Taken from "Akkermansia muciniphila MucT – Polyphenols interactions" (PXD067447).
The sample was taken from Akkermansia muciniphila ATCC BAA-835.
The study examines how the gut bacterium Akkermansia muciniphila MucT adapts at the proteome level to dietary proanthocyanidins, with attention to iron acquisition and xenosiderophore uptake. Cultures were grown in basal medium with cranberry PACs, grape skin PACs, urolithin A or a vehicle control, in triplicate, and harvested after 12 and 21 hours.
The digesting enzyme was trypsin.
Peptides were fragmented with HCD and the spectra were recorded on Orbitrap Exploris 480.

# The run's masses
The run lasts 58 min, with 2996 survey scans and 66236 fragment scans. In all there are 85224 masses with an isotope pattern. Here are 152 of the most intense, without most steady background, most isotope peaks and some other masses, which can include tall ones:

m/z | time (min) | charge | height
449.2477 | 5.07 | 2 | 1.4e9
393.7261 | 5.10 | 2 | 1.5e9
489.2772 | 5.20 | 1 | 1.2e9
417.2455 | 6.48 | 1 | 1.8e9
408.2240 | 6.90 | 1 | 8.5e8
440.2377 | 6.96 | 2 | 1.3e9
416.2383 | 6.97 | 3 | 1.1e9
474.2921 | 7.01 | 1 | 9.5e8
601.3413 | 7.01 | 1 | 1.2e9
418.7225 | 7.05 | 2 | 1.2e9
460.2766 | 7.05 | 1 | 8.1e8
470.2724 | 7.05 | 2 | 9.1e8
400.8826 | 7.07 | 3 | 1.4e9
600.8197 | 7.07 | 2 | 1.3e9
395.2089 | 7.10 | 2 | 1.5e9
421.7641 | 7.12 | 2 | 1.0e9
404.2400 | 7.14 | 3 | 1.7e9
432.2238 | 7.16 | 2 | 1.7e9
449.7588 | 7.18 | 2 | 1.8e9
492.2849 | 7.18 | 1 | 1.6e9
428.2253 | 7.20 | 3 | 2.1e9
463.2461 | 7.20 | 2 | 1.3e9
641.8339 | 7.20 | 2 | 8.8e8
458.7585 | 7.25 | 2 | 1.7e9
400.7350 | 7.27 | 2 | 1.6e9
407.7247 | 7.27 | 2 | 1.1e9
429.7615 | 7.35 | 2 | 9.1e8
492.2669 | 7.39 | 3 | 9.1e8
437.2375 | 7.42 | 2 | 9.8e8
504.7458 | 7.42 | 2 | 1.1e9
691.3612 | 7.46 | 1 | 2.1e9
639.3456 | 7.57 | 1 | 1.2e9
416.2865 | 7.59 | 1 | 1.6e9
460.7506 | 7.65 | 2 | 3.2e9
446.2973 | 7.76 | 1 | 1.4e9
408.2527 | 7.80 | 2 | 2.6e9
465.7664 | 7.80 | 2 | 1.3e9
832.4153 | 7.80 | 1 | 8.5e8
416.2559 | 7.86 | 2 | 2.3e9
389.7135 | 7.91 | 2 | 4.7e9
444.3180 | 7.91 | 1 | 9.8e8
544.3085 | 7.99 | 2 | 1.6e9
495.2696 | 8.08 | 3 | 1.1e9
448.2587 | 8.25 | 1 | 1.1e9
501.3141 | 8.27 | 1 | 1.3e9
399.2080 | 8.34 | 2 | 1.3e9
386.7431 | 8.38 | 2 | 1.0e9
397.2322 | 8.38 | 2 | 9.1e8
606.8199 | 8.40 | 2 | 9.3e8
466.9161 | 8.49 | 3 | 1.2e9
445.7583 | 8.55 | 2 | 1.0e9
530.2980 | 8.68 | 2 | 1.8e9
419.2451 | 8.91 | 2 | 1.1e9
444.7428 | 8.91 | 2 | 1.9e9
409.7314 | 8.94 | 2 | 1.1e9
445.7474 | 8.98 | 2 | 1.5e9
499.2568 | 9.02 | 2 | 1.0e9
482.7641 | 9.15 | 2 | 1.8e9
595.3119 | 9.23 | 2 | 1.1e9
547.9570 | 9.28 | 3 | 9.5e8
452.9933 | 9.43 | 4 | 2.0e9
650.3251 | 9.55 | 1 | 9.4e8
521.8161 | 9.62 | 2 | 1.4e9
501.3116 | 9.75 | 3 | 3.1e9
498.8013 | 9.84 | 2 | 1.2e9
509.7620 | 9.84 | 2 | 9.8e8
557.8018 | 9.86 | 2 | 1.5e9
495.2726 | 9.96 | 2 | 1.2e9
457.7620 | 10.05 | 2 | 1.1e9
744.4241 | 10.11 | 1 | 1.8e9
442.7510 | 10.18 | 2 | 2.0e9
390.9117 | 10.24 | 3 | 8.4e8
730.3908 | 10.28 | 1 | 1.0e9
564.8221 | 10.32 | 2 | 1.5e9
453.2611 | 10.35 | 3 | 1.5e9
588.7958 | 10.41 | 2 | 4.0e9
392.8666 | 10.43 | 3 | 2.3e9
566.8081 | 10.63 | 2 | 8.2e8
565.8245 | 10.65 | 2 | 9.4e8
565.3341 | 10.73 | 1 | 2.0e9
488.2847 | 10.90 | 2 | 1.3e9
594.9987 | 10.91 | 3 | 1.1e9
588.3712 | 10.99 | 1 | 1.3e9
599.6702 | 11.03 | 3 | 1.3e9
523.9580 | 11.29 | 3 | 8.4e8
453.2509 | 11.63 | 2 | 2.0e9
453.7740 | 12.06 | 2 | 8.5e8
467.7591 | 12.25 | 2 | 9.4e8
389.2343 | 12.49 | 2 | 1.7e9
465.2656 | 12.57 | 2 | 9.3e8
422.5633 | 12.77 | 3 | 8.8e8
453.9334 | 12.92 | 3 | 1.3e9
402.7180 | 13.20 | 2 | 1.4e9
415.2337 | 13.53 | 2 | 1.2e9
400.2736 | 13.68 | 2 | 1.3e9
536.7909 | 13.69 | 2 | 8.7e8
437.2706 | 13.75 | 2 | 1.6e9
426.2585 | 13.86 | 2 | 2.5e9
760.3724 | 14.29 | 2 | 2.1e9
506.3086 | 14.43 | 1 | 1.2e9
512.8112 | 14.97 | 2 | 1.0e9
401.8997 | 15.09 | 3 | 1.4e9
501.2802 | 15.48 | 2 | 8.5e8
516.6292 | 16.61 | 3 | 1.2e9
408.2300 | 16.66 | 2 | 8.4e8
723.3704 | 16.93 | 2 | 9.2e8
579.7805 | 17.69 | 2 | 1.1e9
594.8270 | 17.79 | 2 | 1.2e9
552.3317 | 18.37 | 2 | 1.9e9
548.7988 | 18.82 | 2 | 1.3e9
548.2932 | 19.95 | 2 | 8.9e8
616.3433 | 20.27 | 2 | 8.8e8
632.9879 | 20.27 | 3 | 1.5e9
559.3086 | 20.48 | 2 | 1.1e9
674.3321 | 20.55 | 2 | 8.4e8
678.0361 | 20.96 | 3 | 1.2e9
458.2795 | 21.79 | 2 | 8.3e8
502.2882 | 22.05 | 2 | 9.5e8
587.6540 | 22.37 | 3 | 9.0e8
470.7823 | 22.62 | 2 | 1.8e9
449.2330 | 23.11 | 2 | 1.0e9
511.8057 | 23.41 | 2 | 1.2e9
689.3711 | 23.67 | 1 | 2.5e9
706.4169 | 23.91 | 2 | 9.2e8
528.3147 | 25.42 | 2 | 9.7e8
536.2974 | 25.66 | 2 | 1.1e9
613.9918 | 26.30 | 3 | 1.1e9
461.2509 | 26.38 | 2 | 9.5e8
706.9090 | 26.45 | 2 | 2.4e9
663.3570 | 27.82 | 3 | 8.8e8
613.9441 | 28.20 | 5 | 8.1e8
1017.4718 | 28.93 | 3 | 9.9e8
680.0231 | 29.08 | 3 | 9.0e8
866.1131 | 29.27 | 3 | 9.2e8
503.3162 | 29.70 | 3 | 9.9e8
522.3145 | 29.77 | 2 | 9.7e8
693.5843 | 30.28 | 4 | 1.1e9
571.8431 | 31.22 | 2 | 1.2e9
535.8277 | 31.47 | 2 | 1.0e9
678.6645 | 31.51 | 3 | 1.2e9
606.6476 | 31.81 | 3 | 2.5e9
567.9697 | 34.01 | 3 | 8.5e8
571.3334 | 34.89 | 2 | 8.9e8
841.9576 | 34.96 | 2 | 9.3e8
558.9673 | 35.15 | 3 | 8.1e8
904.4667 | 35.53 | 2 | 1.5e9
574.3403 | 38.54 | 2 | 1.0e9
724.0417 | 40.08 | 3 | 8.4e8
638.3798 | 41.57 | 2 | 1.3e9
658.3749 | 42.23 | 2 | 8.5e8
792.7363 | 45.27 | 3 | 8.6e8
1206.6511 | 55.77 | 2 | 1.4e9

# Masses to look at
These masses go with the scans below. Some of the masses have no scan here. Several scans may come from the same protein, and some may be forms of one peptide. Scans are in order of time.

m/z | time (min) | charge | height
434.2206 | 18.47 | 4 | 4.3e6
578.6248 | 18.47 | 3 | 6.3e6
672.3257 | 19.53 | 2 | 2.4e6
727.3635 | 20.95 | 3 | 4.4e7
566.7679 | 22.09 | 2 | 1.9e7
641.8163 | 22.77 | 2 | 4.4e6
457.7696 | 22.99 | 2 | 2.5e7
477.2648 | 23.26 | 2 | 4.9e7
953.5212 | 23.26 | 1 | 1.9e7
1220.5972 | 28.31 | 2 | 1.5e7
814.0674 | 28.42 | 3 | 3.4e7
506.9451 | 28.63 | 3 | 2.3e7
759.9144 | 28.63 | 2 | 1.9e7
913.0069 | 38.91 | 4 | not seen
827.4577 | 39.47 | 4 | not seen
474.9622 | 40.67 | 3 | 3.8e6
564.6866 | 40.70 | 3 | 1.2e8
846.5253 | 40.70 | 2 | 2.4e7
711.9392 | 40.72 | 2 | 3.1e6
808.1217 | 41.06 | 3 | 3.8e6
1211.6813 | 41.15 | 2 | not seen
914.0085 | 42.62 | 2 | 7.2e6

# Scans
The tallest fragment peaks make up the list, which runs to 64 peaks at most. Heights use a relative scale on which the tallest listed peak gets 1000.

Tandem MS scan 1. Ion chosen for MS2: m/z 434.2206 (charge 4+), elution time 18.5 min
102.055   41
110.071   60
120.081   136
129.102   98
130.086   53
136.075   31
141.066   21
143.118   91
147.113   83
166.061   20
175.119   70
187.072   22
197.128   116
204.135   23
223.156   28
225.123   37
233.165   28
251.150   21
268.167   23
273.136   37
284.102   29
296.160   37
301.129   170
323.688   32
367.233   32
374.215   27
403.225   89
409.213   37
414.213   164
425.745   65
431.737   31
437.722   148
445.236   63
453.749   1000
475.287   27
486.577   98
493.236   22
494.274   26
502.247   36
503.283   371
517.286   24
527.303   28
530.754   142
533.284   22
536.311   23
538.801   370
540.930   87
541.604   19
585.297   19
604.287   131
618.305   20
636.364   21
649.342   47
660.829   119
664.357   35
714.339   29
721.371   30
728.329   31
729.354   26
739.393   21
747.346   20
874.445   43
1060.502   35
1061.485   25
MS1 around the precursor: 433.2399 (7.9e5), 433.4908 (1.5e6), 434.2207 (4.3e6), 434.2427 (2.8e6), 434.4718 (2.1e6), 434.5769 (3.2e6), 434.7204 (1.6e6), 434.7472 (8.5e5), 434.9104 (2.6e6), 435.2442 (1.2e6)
Assignments:
147.113,y1 +K
409.213,y8^2+
874.445,y9 +G
437.722,y9^2+
502.247,y10^2+ +E
1060.502,y11 +G
530.754,y11^2+
604.287,y12^2+ +F
660.829,y13^2+ +I
729.354,y14^2+ +H
486.577,y14^3+
540.930,y15^3+ +Y
414.213,b3 +IYH
527.303,b4 +I
129.102,y1-H2O
130.086,y1-NH3
493.236,y10-H2O^2+
714.339,b13-H2O^2+
102.055,imm E
110.071,imm H
120.081,imm F
136.075,imm Y
Leading candidate: IYHIFGEGGGEREAAK - firm, 99%
Source protein: Iron-sulfur cluster carrier protein (Amuc_2037, B2UP76)

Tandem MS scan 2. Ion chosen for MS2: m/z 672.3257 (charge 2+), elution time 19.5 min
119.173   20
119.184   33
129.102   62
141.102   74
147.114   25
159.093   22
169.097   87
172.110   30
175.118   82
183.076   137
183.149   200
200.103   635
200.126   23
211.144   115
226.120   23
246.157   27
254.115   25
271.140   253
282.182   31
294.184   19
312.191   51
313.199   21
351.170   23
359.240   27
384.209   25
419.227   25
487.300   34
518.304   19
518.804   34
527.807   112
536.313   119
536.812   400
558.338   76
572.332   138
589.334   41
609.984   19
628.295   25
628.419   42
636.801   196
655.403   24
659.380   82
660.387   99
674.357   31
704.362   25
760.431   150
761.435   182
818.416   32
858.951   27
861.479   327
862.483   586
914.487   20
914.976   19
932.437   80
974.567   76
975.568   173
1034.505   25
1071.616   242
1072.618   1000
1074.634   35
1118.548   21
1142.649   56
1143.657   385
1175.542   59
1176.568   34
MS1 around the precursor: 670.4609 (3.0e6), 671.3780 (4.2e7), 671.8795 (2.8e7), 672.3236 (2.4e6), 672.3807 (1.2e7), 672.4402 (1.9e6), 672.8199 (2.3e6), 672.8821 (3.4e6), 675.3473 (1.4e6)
Assignments:
147.114,y1 +K
419.227,y4 +NGT
589.334,y6 +GL
704.362,y7 +D
818.416,y8 +N
932.437,y9 +N
1118.548,y10 +W
1175.542,y11 +G
636.801,y12^2+ +P
169.097,b2 +AP
226.120,b3 +G
129.102,y1-H2O
628.295,y12-NH3^2+
141.102,a2
159.093,imm W
Leading candidate: APGWNNDGLNGTK - good, 90%
Source protein: Ice-binding protein C-terminal domain-containing protein (Amuc_1209, B2URE9)
Probably co-isolated: AQAPITTTAQLAR, 2+, precursor 671.38. Ions: y1 175.118, b2 200.103, y2 246.157, b3 271.140, y3 359.240, y4 487.300, y5 558.338, y7 760.431, y8 861.479, y9 974.567, y10 1071.616

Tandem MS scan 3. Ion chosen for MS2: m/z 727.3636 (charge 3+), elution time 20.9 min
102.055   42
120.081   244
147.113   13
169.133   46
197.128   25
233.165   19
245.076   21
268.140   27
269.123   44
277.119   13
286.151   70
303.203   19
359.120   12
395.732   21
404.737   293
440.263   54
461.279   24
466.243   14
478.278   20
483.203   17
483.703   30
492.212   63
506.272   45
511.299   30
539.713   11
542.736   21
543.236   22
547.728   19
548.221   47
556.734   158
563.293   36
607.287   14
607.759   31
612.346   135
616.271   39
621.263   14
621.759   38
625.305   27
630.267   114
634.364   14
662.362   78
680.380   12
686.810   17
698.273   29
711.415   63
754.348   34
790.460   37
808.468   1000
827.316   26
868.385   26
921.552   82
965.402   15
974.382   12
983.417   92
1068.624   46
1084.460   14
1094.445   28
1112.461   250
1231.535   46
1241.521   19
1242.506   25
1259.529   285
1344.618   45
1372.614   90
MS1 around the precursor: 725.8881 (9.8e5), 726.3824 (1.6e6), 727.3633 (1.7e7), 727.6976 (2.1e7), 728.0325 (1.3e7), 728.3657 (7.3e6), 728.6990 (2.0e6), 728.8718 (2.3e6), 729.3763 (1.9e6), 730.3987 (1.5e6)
Assignments:
147.113,y1 +K
303.203,y3 +GV
440.263,y4 +H
511.299,y5 +A
612.346,y6 +T
711.415,y7 +V
808.468,y8 +P
404.737,y8^2+
921.552,y9 +I
461.279,y9^2+
1068.624,y10 +F
286.151,b2 +ER
625.305,b6
754.348,b7 +E
868.385,b8 +N
983.417,b9 +D
492.212,b9^2+
1112.461,b10 +E
556.734,b10^2+
1259.529,b11 +F
630.267,b11^2+
1372.614,b12 +I
686.810,b12^2+
790.460,y8-H2O
395.732,y8-H2O^2+
268.140,b2-H2O
269.123,b2-NH3
965.402,b9-H2O
483.203,b9-H2O^2+
483.703,b9-NH3^2+
1094.445,b10-H2O
547.728,b10-H2O^2+
548.221,b10-NH3^2+
1241.521,b11-H2O
1242.506,b11-NH3
621.263,b11-H2O^2+
621.759,b11-NH3^2+
102.055,a1
1084.460,a10
1231.535,a11
1344.618,a12
169.133,internal-PV-CO
197.128,internal-PV
245.076,internal-DE
277.119,internal-EF
359.120,internal-END
506.272,internal-PVTAH
563.293,internal-PVTAHG
120.081,imm F
Leading candidate: ERPGANENDEFIPVTAHGVK - tentative, 50%; or ERPGANENDEFLPVTAHGVK - tentative, 50%
Leucine and isoleucine cannot be told apart here.
Source protein: Iron-sulfur cluster carrier protein (Amuc_2037, B2UP76)

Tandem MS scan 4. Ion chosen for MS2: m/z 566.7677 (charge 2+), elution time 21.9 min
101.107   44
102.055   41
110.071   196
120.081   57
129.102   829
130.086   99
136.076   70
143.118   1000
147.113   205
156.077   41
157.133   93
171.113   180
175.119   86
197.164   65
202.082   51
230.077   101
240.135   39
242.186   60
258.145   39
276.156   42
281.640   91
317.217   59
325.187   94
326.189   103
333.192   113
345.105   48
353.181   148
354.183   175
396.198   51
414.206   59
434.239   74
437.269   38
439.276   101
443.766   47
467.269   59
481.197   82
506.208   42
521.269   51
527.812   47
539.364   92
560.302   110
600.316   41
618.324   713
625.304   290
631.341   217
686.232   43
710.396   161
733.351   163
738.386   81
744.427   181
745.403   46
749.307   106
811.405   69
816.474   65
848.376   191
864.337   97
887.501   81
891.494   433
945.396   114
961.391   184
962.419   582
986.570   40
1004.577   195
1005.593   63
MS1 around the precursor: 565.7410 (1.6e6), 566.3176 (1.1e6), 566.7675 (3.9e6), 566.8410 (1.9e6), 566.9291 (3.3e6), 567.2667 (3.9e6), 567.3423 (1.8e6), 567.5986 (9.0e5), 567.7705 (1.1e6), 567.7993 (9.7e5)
Assignments:
147.113,y1 +K
333.192,y2 +W
434.239,y3 +T
521.269,y4 +S
618.324,y5 +P
733.351,y6 +D
848.376,y7 +D
962.419,y8 +N
171.113,b2 +GI
129.102,y1-H2O
130.086,y1-NH3
600.316,y5-H2O
945.396,y8-NH3
143.118,a2
345.105,internal-NDD
101.107,imm K
Leading candidate: GINDDPSTWK - firm, 99%
Source protein: Iron-sulfur cluster carrier protein (Amuc_2037, B2UP76)
Probably co-isolated: KLFLAGADAVK, 2+, precursor 566.84. Ions: b2 242.186, y3 317.217, y6 560.302, y7 631.341, y8 744.427, b9 887.501, y9 891.494, b10 986.570, y10 1004.577

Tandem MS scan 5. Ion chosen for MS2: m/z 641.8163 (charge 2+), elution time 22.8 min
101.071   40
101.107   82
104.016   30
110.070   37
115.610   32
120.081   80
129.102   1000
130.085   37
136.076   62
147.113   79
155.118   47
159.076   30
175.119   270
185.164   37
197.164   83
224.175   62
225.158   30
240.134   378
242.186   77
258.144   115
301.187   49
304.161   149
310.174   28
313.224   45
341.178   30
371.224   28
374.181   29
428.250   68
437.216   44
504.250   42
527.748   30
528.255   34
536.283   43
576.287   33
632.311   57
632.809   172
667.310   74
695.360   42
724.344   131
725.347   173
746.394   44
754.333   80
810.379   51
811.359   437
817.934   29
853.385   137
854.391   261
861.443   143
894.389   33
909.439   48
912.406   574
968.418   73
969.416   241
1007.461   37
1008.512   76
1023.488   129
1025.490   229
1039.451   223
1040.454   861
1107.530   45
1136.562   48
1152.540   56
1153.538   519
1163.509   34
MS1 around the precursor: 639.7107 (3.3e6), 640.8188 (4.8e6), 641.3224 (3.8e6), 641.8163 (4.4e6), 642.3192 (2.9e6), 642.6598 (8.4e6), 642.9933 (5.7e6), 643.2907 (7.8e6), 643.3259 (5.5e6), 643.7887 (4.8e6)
Assignments:
175.119,y1 +R
304.161,y2 +E
667.310,y5 +TFD
754.333,y6 +S
811.359,y7 +G
912.406,y8 +T
1025.490,y9 +L
159.076,b2 +GT
258.144,b3 +V
371.224,b4 +L
894.389,y8-H2O
1007.461,y9-H2O
504.250,y9-H2O^2+
1107.530,y10-NH3
240.134,b3-H2O
632.809,p-H2O^2+
120.081,imm F
Leading candidate: GTVLTGSTFDER - firm, 99%
Source protein: Ice-binding protein C-terminal domain-containing protein (Amuc_1209, B2URE9)
Probably co-isolated: KLADEGMVFDR, 2+, precursor 640.82. Ions: b2 242.186, b3 313.224, b4 428.250, y3 437.216, y4 536.283, y6 724.344, y7 853.385, y8 968.418, y9 1039.451, y10 1152.540

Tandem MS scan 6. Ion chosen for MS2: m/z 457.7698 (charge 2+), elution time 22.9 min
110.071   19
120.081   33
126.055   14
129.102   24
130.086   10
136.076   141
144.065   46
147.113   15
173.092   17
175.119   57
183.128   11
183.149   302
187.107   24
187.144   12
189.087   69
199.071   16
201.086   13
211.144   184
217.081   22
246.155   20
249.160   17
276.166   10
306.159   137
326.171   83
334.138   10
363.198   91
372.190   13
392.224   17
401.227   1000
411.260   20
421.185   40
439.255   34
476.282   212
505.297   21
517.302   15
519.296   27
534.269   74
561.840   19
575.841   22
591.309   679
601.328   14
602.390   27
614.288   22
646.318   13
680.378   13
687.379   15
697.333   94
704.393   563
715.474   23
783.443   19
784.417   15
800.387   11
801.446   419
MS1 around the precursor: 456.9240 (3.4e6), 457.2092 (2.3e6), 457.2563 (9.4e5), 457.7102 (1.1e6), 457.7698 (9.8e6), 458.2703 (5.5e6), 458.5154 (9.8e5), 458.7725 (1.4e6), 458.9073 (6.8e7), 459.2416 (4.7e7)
Assignments:
175.119,y1 +R
276.166,y2 +T
363.198,y3 +S
476.282,y4 +I
591.309,y5 +D
704.393,y6 +L
801.446,y7 +P
401.227,y7^2+
211.144,b2 +IP
439.255,b4 +LD
783.443,y7-H2O
784.417,y7-NH3
392.224,y7-H2O^2+
183.149,a2
411.260,a4
189.087,internal-ST
326.171,internal-PLD
Leading candidate: IPLDISTR - firm, 99%
Source protein: Iron-sulfur cluster carrier protein (Amuc_2037, B2UP76)

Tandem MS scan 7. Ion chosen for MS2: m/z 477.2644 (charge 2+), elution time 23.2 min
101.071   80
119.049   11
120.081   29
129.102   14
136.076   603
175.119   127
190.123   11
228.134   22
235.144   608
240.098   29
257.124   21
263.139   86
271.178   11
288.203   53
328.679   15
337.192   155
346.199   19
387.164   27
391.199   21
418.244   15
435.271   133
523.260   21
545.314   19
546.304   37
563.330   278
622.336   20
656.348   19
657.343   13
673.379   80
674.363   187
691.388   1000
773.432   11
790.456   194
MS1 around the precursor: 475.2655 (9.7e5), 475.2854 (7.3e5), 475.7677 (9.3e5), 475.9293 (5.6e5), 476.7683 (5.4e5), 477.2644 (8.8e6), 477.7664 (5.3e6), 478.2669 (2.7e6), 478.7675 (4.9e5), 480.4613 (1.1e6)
Assignments:
175.119,y1 +R
288.203,y2 +L
435.271,y3 +F
563.330,y4 +Q
691.388,y5 +Q
346.199,y5^2+
790.456,y6 +V
263.139,b2 +YV
391.199,b3 +Q
271.178,y2-NH3
418.244,y3-NH3
546.304,y4-NH3
674.363,y5-NH3
773.432,y6-NH3
235.144,a2
228.134,internal-VQ
257.124,internal-QQ
101.071,imm Q
120.081,imm F
136.076,imm Y
Leading candidate: YVQQFLR - firm, 99%
Source protein: Iron-sulfur cluster carrier protein (Amuc_2037, B2UP76)

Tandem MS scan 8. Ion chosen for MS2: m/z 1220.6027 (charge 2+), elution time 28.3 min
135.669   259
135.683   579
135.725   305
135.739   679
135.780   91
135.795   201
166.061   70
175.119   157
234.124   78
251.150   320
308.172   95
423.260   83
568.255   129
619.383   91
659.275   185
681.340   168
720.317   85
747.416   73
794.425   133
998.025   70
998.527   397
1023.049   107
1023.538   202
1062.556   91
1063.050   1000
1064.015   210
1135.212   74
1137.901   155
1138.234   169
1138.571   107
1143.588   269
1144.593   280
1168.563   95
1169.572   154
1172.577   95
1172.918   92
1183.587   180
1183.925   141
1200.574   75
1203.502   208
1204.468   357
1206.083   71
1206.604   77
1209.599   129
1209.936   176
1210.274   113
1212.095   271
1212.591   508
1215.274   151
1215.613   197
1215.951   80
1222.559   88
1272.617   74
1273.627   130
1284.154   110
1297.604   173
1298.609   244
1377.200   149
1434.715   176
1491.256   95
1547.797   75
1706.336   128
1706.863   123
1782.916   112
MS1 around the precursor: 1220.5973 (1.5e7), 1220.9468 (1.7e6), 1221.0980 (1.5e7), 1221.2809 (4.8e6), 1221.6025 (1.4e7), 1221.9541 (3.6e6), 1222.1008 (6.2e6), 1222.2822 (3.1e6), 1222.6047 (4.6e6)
Assignments:
175.119,y1 +R
747.416,y7
1143.588,y11
1272.617,y12 +E
998.025,y19^2+
1062.556,y20^2+ +E
659.275,b7
1168.563,b12
1297.604,b13 +E
1212.095,p-NH3^2+
1144.593,y11 13C
1212.591,p-NH3^2+ 13C
1298.609,b13 13C
Leading candidate: SGGDEGRPVALEEPGQNPVSAAFR - good, 90%
Source protein: Iron-sulfur cluster carrier protein (Amuc_2037, B2UP76)

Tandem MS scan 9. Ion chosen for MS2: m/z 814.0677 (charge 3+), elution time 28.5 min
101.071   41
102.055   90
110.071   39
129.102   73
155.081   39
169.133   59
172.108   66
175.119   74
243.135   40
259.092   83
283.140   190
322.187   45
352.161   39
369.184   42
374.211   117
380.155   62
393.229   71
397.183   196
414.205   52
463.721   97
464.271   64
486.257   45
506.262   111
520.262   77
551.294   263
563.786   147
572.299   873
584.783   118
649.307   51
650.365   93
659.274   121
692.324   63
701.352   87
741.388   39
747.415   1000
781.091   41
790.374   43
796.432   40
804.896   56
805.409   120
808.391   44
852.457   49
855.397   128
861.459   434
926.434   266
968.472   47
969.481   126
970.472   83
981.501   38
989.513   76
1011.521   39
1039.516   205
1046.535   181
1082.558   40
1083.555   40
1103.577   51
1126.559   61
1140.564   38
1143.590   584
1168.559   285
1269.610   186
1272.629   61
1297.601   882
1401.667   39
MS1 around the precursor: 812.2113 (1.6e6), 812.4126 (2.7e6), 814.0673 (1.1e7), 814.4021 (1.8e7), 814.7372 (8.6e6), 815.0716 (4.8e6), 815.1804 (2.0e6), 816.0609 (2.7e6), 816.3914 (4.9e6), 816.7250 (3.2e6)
Same neutral mass as scan 8, in a different charge state and at about the same time. The peaks in common include that scan's b7, b12, b13, y1, y7, y11 and y12.
Assignments:
175.119,y1 +R
322.187,y2 +F
393.229,y3 +A
551.294,y5 +SA
650.365,y6 +V
747.415,y7 +P
374.211,y7^2+
861.459,y8 +N
989.513,y9 +Q
1046.535,y10 +G
1143.590,y11 +P
572.299,y11^2+
1272.629,y12 +E
1401.667,y13 +E
659.274,b7
855.397,b9 +PV
926.434,b10 +A
463.721,b10^2+
1039.516,b11 +L
520.262,b11^2+
1168.559,b12 +E
584.783,b12^2+
1297.601,b13 +E
649.307,b13^2+
790.374,b16^2+ +PGQ
486.257,y9-H2O^2+
1126.559,y11-NH3
563.786,y11-NH3^2+
1011.521,a11
1140.564,a12
1269.610,a13
808.391,p-NH3^3+
155.081,internal-PG
243.135,internal-LE
259.092,internal-EE
283.140,internal-PGQ
397.183,internal-PGQN
101.071,imm Q
102.055,imm E
Leading candidate: SGGDEGRPVALEEPGQNPVSAAFR - firm, 99%
Source protein: Iron-sulfur cluster carrier protein (Amuc_2037, B2UP76)

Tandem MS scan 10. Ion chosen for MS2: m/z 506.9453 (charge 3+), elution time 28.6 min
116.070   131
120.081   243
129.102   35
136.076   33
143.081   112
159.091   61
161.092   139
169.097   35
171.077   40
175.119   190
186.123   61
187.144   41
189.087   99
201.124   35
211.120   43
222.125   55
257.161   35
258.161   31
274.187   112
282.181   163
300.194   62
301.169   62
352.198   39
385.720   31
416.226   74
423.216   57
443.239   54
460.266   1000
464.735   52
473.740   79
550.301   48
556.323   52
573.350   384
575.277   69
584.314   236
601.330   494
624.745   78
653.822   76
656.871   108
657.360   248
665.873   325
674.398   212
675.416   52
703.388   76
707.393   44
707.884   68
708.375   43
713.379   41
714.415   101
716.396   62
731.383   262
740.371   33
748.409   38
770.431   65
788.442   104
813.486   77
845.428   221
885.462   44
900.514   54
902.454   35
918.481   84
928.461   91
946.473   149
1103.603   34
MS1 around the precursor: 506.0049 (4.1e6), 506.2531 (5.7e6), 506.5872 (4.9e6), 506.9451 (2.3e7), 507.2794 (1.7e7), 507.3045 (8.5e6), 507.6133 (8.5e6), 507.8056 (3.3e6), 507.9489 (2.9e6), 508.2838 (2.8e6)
Assignments:
175.119,y1 +R
274.187,y2 +V
460.266,y3 +W
573.350,y4 +I
674.398,y5 +T
788.442,y6 +N
1103.603,y9 +PAF
665.873,y11^2+ +AR
716.396,y12^2+ +T
189.087,b2 +ST
416.226,b4 +AR
584.314,b6 +PA
731.383,b7 +F
845.428,b8 +N
423.216,b8^2+
946.473,b9 +T
473.740,b9^2+
257.161,y2-NH3
443.239,y3-NH3
222.125,y3-NH3^2+
556.323,y4-NH3
770.431,y6-H2O
385.720,y6-H2O^2+
918.481,y7-NH3
656.871,y11-H2O^2+
707.393,y12-H2O^2+
707.884,y12-NH3^2+
171.077,b2-H2O
713.379,b7-H2O
928.461,b9-H2O
464.735,b9-H2O^2+
161.092,a2
703.388,a7
169.097,internal-PA
120.081,imm F
159.091,imm W
Leading candidate: STARPAFNTIWVR - firm, 99%
Source protein: DUF1573 domain-containing protein (Amuc_0191, B2UM86)
Probably co-isolated: LSVIPEISR, 2+, precursor 507.30. Ions: b2 201.124, b3 300.194, y5 601.330, y6 714.415, y7 813.486, y8 900.514

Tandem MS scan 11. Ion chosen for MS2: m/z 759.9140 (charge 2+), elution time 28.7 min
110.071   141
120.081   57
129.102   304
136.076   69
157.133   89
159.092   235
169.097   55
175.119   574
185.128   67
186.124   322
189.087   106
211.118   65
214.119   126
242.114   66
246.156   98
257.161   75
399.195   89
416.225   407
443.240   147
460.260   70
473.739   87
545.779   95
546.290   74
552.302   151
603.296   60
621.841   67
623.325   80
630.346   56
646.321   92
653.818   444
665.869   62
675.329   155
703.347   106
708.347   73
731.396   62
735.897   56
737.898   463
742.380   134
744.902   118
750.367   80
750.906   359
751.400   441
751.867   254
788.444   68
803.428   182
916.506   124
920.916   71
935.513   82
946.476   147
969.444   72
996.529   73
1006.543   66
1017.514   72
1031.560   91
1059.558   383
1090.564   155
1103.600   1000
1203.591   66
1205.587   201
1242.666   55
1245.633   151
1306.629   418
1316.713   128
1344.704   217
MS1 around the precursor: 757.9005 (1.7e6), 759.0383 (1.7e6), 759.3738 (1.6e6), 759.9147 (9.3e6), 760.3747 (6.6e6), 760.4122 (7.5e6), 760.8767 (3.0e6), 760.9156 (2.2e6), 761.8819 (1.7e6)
The same neutral mass as scan 10, in a different charge state and at about the same time. Recurring here: scan 10's b7, b9, b9^2+, y1, y3, y6, y9 and y11^2+.
Assignments:
175.119,y1 +R
460.260,y3 +WV
788.444,y6 +NTI
935.513,y7 +F
1006.543,y8 +A
1103.600,y9 +P
552.302,y9^2+
630.346,y10^2+ +R
665.869,y11^2+ +A
189.087,b2 +ST
416.225,b4 +AR
731.396,b7 +PAF
946.476,b9 +NT
473.739,b9^2+
1059.558,b10 +I
1245.633,b11 +W
623.325,b11^2+
1344.704,b12 +V
257.161,y2-NH3
443.240,y3-NH3
1242.666,y10-NH3
621.841,y10-NH3^2+
242.114,b3-H2O
399.195,b4-NH3
1031.560,a10
1316.713,a12
750.906,p-H2O^2+
751.400,p-NH3^2+
169.097,internal-PA
120.081,imm F
159.092,imm W
Leading candidate: STARPAFNTIWVR - firm, 99%
Source protein: DUF1573 domain-containing protein (Amuc_0191, B2UM86)

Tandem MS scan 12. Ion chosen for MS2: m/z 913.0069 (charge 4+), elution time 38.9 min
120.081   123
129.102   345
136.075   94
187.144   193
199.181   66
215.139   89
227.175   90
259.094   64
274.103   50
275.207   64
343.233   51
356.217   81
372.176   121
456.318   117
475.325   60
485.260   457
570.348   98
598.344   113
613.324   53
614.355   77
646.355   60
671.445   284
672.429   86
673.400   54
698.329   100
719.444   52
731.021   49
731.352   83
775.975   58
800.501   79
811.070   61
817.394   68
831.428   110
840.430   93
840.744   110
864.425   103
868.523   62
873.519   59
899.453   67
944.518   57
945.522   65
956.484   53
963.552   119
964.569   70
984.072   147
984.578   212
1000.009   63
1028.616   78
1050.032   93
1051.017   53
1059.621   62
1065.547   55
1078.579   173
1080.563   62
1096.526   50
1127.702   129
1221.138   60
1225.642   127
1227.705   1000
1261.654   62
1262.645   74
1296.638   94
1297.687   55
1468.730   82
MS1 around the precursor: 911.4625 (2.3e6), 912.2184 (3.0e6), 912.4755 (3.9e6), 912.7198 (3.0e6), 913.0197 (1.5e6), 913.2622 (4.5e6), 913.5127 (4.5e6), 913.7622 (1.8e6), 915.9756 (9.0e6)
Assignments:
275.207,y2 +KK
475.325,y4 +TV
671.445,y6 +PV
963.552,y8 +YE
1078.579,y9 +D
1225.642,y10 +F
613.324,y10^2+
1468.730,y13 +GDA
899.453,y16^2+ +DLT
1050.032,y19^2+ +TTV
1261.654,y23^2+
215.139,b2 +TI
343.233,b3 +K
456.318,b4 +I
1127.702,b10
719.444,b13^2+ +PVN
775.975,b14^2+ +L
984.072,b18^2+
129.102,y1-H2O
868.523,b16-NH3^2+
187.144,a2
274.103,internal-TGD
120.081,imm F
136.075,imm Y
984.578,b18^2+ 13C
Leading candidate: TIKITISKELPVNLTTVDLTGDAFDYEPVTVKK - firm, 99%
Source protein: DUF1573 domain-containing protein (Amuc_0191, B2UM86)

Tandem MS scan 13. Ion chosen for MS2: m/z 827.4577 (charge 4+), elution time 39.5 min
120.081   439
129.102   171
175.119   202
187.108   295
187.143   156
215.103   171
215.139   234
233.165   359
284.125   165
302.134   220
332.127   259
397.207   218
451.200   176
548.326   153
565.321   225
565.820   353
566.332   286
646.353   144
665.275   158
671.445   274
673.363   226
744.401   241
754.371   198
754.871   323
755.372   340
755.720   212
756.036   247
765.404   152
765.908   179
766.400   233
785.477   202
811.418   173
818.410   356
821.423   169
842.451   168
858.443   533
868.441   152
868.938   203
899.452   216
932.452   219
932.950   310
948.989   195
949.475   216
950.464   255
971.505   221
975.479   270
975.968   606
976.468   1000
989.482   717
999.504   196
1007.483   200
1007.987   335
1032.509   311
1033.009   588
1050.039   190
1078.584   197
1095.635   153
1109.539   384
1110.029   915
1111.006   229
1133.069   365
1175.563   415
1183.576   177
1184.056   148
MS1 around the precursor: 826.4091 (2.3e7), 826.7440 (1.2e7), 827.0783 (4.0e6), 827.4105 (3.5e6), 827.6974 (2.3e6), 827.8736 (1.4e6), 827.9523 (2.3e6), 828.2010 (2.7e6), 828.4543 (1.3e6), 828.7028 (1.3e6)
Against scan 12, this peptide measures about 342.20 Da lighter. Shared peaks include that scan's y6, y9, y16^2+ and y19^2+.
Assignments:
671.445,y6
1078.584,y9 +DYE
899.452,y16^2+
948.989,y17^2+ +V
999.504,y18^2+ +T
1050.039,y19^2+ +T
215.139,b2 +IT
785.477,b7
1095.635,b10 +PVN
548.326,b10^2+
129.102,y1-H2O
187.143,a2
120.081,imm F
Leading candidate: ITISKELPVNLTTVDLTGDAFDYEPVTVKK - good, 90%
Source protein: DUF1573 domain-containing protein (Amuc_0191, B2UM86)

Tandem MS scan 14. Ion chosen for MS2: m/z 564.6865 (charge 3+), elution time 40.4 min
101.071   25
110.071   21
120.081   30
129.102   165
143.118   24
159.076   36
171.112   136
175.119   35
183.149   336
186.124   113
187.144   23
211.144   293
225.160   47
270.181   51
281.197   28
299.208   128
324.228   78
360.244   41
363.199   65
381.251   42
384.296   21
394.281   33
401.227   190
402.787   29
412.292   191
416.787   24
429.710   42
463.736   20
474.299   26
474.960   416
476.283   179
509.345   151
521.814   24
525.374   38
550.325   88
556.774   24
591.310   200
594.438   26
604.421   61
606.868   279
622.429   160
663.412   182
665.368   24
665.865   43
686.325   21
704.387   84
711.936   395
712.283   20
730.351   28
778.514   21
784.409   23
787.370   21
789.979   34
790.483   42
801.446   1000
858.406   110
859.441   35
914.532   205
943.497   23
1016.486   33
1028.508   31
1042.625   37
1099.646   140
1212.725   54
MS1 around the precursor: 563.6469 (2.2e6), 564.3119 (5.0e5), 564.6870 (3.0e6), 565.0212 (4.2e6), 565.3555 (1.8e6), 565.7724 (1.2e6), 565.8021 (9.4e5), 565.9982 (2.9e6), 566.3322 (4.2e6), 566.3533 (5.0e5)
Compared with scan 6, this peptide measures about 777.51 Da heavier. Shared peaks include scan 6's y1, y3, y4, y5, y6, y7 and y7^2+.
Assignments:
175.119,y1 +R
363.199,y3 +ST
476.283,y4 +I
591.310,y5 +D
704.387,y6 +L
801.446,y7 +P
401.227,y7^2+
914.532,y8 +I
1042.625,y9 +K
521.814,y9^2+
1099.646,y10 +G
550.325,y10^2+
1212.725,y11 +L
606.868,y11^2+
663.412,y12^2+ +L
711.936,y13^2+ +P
474.960,y13^3+
789.979,y15^2+ +GV
171.112,b2 +LG
270.181,b3 +V
778.514,b8
381.251,b8-NH3^2+
143.118,a2
183.149,internal-PL-CO
186.124,internal-GK
211.144,internal-PL
299.208,internal-LGK
324.228,internal-PLL
412.292,internal-LLGK
509.345,internal-PLLGK
622.429,internal-PLLGKI
790.483,y15^2+ 13C
Leading candidate: LGVPLLGKIPLDISTR - firm, 99%
Source protein: Iron-sulfur cluster carrier protein (Amuc_2037, B2UP76)

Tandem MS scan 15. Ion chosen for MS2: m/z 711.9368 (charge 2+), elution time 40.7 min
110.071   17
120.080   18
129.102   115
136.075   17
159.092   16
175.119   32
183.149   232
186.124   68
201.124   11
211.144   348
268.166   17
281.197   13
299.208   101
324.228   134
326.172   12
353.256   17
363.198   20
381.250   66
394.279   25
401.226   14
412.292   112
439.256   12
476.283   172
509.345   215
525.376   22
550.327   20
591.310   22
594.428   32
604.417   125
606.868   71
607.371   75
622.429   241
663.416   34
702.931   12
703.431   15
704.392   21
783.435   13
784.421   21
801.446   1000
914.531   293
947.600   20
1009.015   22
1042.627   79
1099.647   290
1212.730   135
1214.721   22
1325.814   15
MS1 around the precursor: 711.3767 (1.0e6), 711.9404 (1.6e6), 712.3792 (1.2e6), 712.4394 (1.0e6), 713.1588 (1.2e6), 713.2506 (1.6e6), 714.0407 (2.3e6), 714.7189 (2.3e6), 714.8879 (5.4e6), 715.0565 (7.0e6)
Compared with scan 14, the neutral mass is about 269.18 Da lighter. The two peak together, so the shorter may have broken off the longer in the ion source. Shared peaks include scan 14's y7^2+, y8, y9, y10, y10^2+, y11, y11^2+ and y12^2+. Shifted by that mass: scan 14's b8 to 509.345 (b5 here).
Assignments:
175.119,y1 +R
363.198,y3 +ST
476.283,y4 +I
591.310,y5 +D
704.392,y6 +L
801.446,y7 +P
401.226,y7^2+
914.531,y8 +I
1042.627,y9 +K
1099.647,y10 +G
550.327,y10^2+
1212.730,y11 +L
606.868,y11^2+
1325.814,y12 +L
663.416,y12^2+
211.144,b2 +PL
324.228,b3 +L
381.250,b4 +G
509.345,b5 +K
622.429,b6 +I
947.600,b9 +PLD
783.435,y7-H2O
784.421,y7-NH3
604.417,b6-H2O
183.149,a2
353.256,a4
702.931,p-H2O^2+
703.431,p-NH3^2+
186.124,internal-GK
201.124,internal-IS
299.208,internal-LGK
326.172,internal-PLD
412.292,internal-LLGK
439.256,internal-IPLD
607.371,y11^2+ 13C
Leading candidate: PLLGKIPLDISTR - firm, 99%
Source protein: Iron-sulfur cluster carrier protein (Amuc_2037, B2UP76)

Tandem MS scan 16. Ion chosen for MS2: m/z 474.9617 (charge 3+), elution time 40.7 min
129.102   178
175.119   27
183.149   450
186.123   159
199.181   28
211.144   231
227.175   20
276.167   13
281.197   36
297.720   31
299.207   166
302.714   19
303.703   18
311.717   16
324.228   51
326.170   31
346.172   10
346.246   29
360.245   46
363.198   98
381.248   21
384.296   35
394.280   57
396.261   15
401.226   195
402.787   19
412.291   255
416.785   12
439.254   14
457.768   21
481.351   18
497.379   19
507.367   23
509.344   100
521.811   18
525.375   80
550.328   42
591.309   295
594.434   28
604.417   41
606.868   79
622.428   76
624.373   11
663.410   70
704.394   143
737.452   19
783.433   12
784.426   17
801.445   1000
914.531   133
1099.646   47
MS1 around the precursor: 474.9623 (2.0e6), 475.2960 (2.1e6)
The same neutral mass as scan 15, in a different charge state and at about the same time. The peaks in common include scan 15's y6, y7, y7^2+, y8, y10, y10^2+, y11^2+ and y12^2+.
Assignments:
175.119,y1 +R
276.167,y2 +T
363.198,y3 +S
591.309,y5 +DI
704.394,y6 +L
801.445,y7 +P
401.226,y7^2+
914.531,y8 +I
457.768,y8^2+
521.811,y9^2+ +K
1099.646,y10 +G
550.328,y10^2+
606.868,y11^2+ +L
663.410,y12^2+ +L
211.144,b2 +PL
324.228,b3 +L
381.248,b4 +G
509.344,b5 +K
622.428,b6 +I
311.717,b6^2+
360.245,b7^2+ +P
416.785,b8^2+ +L
346.172,y3-NH3
783.433,y7-H2O
784.426,y7-NH3
604.417,b6-H2O
302.714,b6-H2O^2+
183.149,a2
481.351,a5
594.434,a6
186.123,internal-GK
199.181,internal-LL-CO
227.175,internal-LL
299.207,internal-LGK
326.170,internal-PLD
396.261,internal-GKIP
412.291,internal-LLGK
439.254,internal-IPLD
Leading candidate: PLLGKIPLDISTR - firm, 99%
Source protein: Iron-sulfur cluster carrier protein (Amuc_2037, B2UP76)

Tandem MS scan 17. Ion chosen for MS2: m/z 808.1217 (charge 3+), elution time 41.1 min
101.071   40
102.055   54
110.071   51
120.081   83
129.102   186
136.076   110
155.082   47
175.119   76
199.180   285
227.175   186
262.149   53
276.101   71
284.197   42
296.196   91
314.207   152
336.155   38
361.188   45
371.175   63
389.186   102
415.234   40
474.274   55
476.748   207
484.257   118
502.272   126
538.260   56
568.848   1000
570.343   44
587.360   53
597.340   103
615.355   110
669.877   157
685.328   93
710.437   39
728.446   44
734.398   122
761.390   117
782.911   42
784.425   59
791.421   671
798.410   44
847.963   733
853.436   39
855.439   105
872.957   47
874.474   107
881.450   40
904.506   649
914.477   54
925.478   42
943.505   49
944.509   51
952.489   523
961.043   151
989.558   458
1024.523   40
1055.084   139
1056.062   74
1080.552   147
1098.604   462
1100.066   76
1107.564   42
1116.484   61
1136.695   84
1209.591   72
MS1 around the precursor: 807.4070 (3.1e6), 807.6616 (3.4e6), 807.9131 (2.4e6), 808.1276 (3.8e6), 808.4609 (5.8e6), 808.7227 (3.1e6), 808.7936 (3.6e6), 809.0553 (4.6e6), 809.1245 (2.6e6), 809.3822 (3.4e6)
Assignments:
175.119,y1 +R
1136.695,y11
568.848,y11^2+
669.877,y13^2+ +SD
734.398,y14^2+ +E
791.421,y15^2+ +N
847.963,y16^2+ +I
904.506,y17^2+ +L
961.043,y18^2+ +L
989.558,y19^2+ +G
1055.084,y20^2+ +M
1098.604,y21^2+ +S
227.175,b2 +LL
314.207,b3 +S
502.272,b5 +MG
615.355,b6 +L
728.446,b7 +L
782.911,y15-NH3^2+
296.196,b3-H2O
484.257,b5-H2O
597.340,b6-H2O
199.180,a2
474.274,a5
587.360,a6
155.082,internal-GP
276.101,internal-SMG
284.197,internal-GLL
389.186,internal-LSMG
102.055,imm E
Leading candidate: LLSMGLLINESDPVAVRGPLATR - firm, 99%
Source protein: Iron-sulfur cluster carrier protein (Amuc_2037, B2UP76)
Probably co-isolated: TAYFNTTTTDVEGAPGLFFESR, 3+, precursor 808.72. Ions: y2 262.149, b3 336.155, y4 538.260, y5 685.328, y6 798.410, y7 855.439, y8 952.489, y10 1080.552, b10 1116.484, y11 1209.591

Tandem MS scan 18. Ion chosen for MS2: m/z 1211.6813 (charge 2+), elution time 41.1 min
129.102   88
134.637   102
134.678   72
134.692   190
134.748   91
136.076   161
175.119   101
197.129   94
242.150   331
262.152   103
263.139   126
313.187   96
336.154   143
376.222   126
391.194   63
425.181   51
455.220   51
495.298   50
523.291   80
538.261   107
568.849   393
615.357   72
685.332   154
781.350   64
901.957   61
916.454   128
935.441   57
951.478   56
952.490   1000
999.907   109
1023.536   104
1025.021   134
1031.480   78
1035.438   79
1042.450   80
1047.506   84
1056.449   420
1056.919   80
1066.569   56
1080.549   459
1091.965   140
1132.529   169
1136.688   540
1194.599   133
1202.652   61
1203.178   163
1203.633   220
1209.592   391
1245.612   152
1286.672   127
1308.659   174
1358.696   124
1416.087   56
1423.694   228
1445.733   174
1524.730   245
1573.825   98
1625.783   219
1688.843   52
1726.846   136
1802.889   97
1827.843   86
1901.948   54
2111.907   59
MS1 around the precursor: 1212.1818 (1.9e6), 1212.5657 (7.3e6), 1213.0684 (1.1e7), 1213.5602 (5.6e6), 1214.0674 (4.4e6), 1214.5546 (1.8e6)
Same neutral mass as scan 17, at another charge and at about the same time. Shared peaks include scan 17's b6, y1, y11 and y11^2+.
Assignments:
175.119,y1 +R
1136.688,y11
568.849,y11^2+
615.357,b6
1286.672,b12
1202.652,p-H2O^2+
1203.178,p-NH3^2+
Leading candidate: LLSMGLLINESDPVAVRGPLATR - tentative, 60%
Source protein: Iron-sulfur cluster carrier protein (Amuc_2037, B2UP76), if the peptide is right
Probably co-isolated: TAYFNTTTTDVEGAPGLFFESR, 2+, precursor 1212.57. Ions: y2 262.152, b3 336.154, y3 391.194, y4 538.261, y5 685.332, y8 952.490, y10 1080.549, y11 1209.592, y12 1308.659, y13 1423.694, y14 1524.730, y15 1625.783

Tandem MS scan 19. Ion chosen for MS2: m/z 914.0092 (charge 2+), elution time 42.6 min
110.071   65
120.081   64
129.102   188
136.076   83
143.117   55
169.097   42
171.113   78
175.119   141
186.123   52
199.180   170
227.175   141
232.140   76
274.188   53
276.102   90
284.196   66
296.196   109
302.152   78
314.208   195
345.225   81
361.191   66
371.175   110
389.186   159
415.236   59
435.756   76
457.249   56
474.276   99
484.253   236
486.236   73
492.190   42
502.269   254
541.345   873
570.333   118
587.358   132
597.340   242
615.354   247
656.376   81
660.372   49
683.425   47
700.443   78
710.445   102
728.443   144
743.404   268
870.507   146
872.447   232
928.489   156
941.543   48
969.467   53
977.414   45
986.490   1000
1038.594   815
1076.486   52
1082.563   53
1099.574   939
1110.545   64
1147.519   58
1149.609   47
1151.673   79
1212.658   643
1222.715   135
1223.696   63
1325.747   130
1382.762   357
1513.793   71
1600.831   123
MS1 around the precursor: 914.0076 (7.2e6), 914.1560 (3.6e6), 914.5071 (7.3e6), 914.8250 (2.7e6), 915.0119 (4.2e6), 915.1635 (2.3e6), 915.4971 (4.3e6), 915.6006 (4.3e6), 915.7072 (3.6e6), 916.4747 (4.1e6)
Compared with scan 17, the neutral mass is about 595.34 Da lighter. The peaks in common include scan 17's b2, b3, b5, b6, b7 and y1. Moved by the same mass: that scan's y11 to 541.345 (y5 here).
Assignments:
175.119,y1 +R
274.188,y2 +V
345.225,y3 +A
541.345,y5 +PV
656.376,y6 +D
743.404,y7 +S
872.447,y8 +E
986.490,y9 +N
1099.574,y10 +I
1212.658,y11 +L
1325.747,y12 +L
1382.762,y13 +G
1513.793,y14 +M
1600.831,y15 +S
227.175,b2 +LL
314.208,b3 +S
502.269,b5 +MG
615.354,b6 +L
728.443,b7 +L
969.467,y9-NH3
296.196,b3-H2O
484.253,b5-H2O
597.340,b6-H2O
199.180,a2
474.276,a5
587.358,a6
700.443,a7
143.117,internal-GL-CO
171.113,internal-GL
276.102,internal-SMG
284.196,internal-GLL
302.152,internal-MGL
389.186,internal-LSMG
415.236,internal-MGLL
Leading candidate: LLSMGLLINESDPVAVR - firm, 99%
Source protein: Iron-sulfur cluster carrier protein (Amuc_2037, B2UP76)

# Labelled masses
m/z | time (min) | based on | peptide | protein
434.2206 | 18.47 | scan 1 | IYHIFGEGGGEREAAK | Iron-sulfur cluster carrier protein (B2UP76)
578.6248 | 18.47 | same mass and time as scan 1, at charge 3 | IYHIFGEGGGEREAAK | Iron-sulfur cluster carrier protein (B2UP76)
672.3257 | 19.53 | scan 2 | APGWNNDGLNGTK | Ice-binding protein C-terminal domain-containing protein (B2URE9)
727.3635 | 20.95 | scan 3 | ERPGANENDEFIPVTAHGVK (I or L uncertain) | Iron-sulfur cluster carrier protein (B2UP76)
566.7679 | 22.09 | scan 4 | GINDDPSTWK | Iron-sulfur cluster carrier protein (B2UP76)
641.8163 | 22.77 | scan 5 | GTVLTGSTFDER | Ice-binding protein C-terminal domain-containing protein (B2URE9)
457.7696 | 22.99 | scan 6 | IPLDISTR | Iron-sulfur cluster carrier protein (B2UP76)
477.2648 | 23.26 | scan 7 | YVQQFLR | Iron-sulfur cluster carrier protein (B2UP76)
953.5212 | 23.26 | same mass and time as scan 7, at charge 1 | YVQQFLR | Iron-sulfur cluster carrier protein (B2UP76)
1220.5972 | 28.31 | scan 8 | SGGDEGRPVALEEPGQNPVSAAFR | Iron-sulfur cluster carrier protein (B2UP76)
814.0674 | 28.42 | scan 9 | SGGDEGRPVALEEPGQNPVSAAFR | Iron-sulfur cluster carrier protein (B2UP76)
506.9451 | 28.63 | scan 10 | STARPAFNTIWVR | DUF1573 domain-containing protein (B2UM86)
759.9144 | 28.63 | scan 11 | STARPAFNTIWVR | DUF1573 domain-containing protein (B2UM86)
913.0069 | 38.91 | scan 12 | TIKITISKELPVNLTTVDLTGDAFDYEPVTVKK | DUF1573 domain-containing protein (B2UM86)
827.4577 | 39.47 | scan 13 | ITISKELPVNLTTVDLTGDAFDYEPVTVKK | DUF1573 domain-containing protein (B2UM86)
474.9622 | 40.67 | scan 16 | PLLGKIPLDISTR | Iron-sulfur cluster carrier protein (B2UP76)
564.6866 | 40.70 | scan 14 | LGVPLLGKIPLDISTR | Iron-sulfur cluster carrier protein (B2UP76)
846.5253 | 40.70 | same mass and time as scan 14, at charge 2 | LGVPLLGKIPLDISTR | Iron-sulfur cluster carrier protein (B2UP76)
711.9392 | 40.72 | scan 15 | PLLGKIPLDISTR | Iron-sulfur cluster carrier protein (B2UP76)
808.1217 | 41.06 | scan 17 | LLSMGLLINESDPVAVRGPLATR | Iron-sulfur cluster carrier protein (B2UP76)
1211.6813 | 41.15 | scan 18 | LLSMGLLINESDPVAVRGPLATR (uncertain) | Iron-sulfur cluster carrier protein (B2UP76), if the peptide is right
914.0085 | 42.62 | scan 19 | LLSMGLLINESDPVAVR | Iron-sulfur cluster carrier protein (B2UP76)

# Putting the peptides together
- Scans 1, 3, 4, 6, 7, 8, 9, 14, 15, 16, 17 and 19: 10 peptides of Iron-sulfur cluster carrier protein (Amuc_2037, B2UP76). These scans cover residues 93-102, 161-210 and 290-345 of its 358 residues. Scan 18 may belong here too.
- Scans 2 and 5: 2 peptides of Ice-binding protein C-terminal domain-containing protein (Amuc_1209, B2URE9). These scans cover residues 59-70 and 203-215 of its 249 residues.
- Scans 10, 11, 12 and 13: 3 peptides of DUF1573 domain-containing protein (Amuc_0191, B2UM86). These scans cover residues 144-176 and 188-200 of its 220 residues.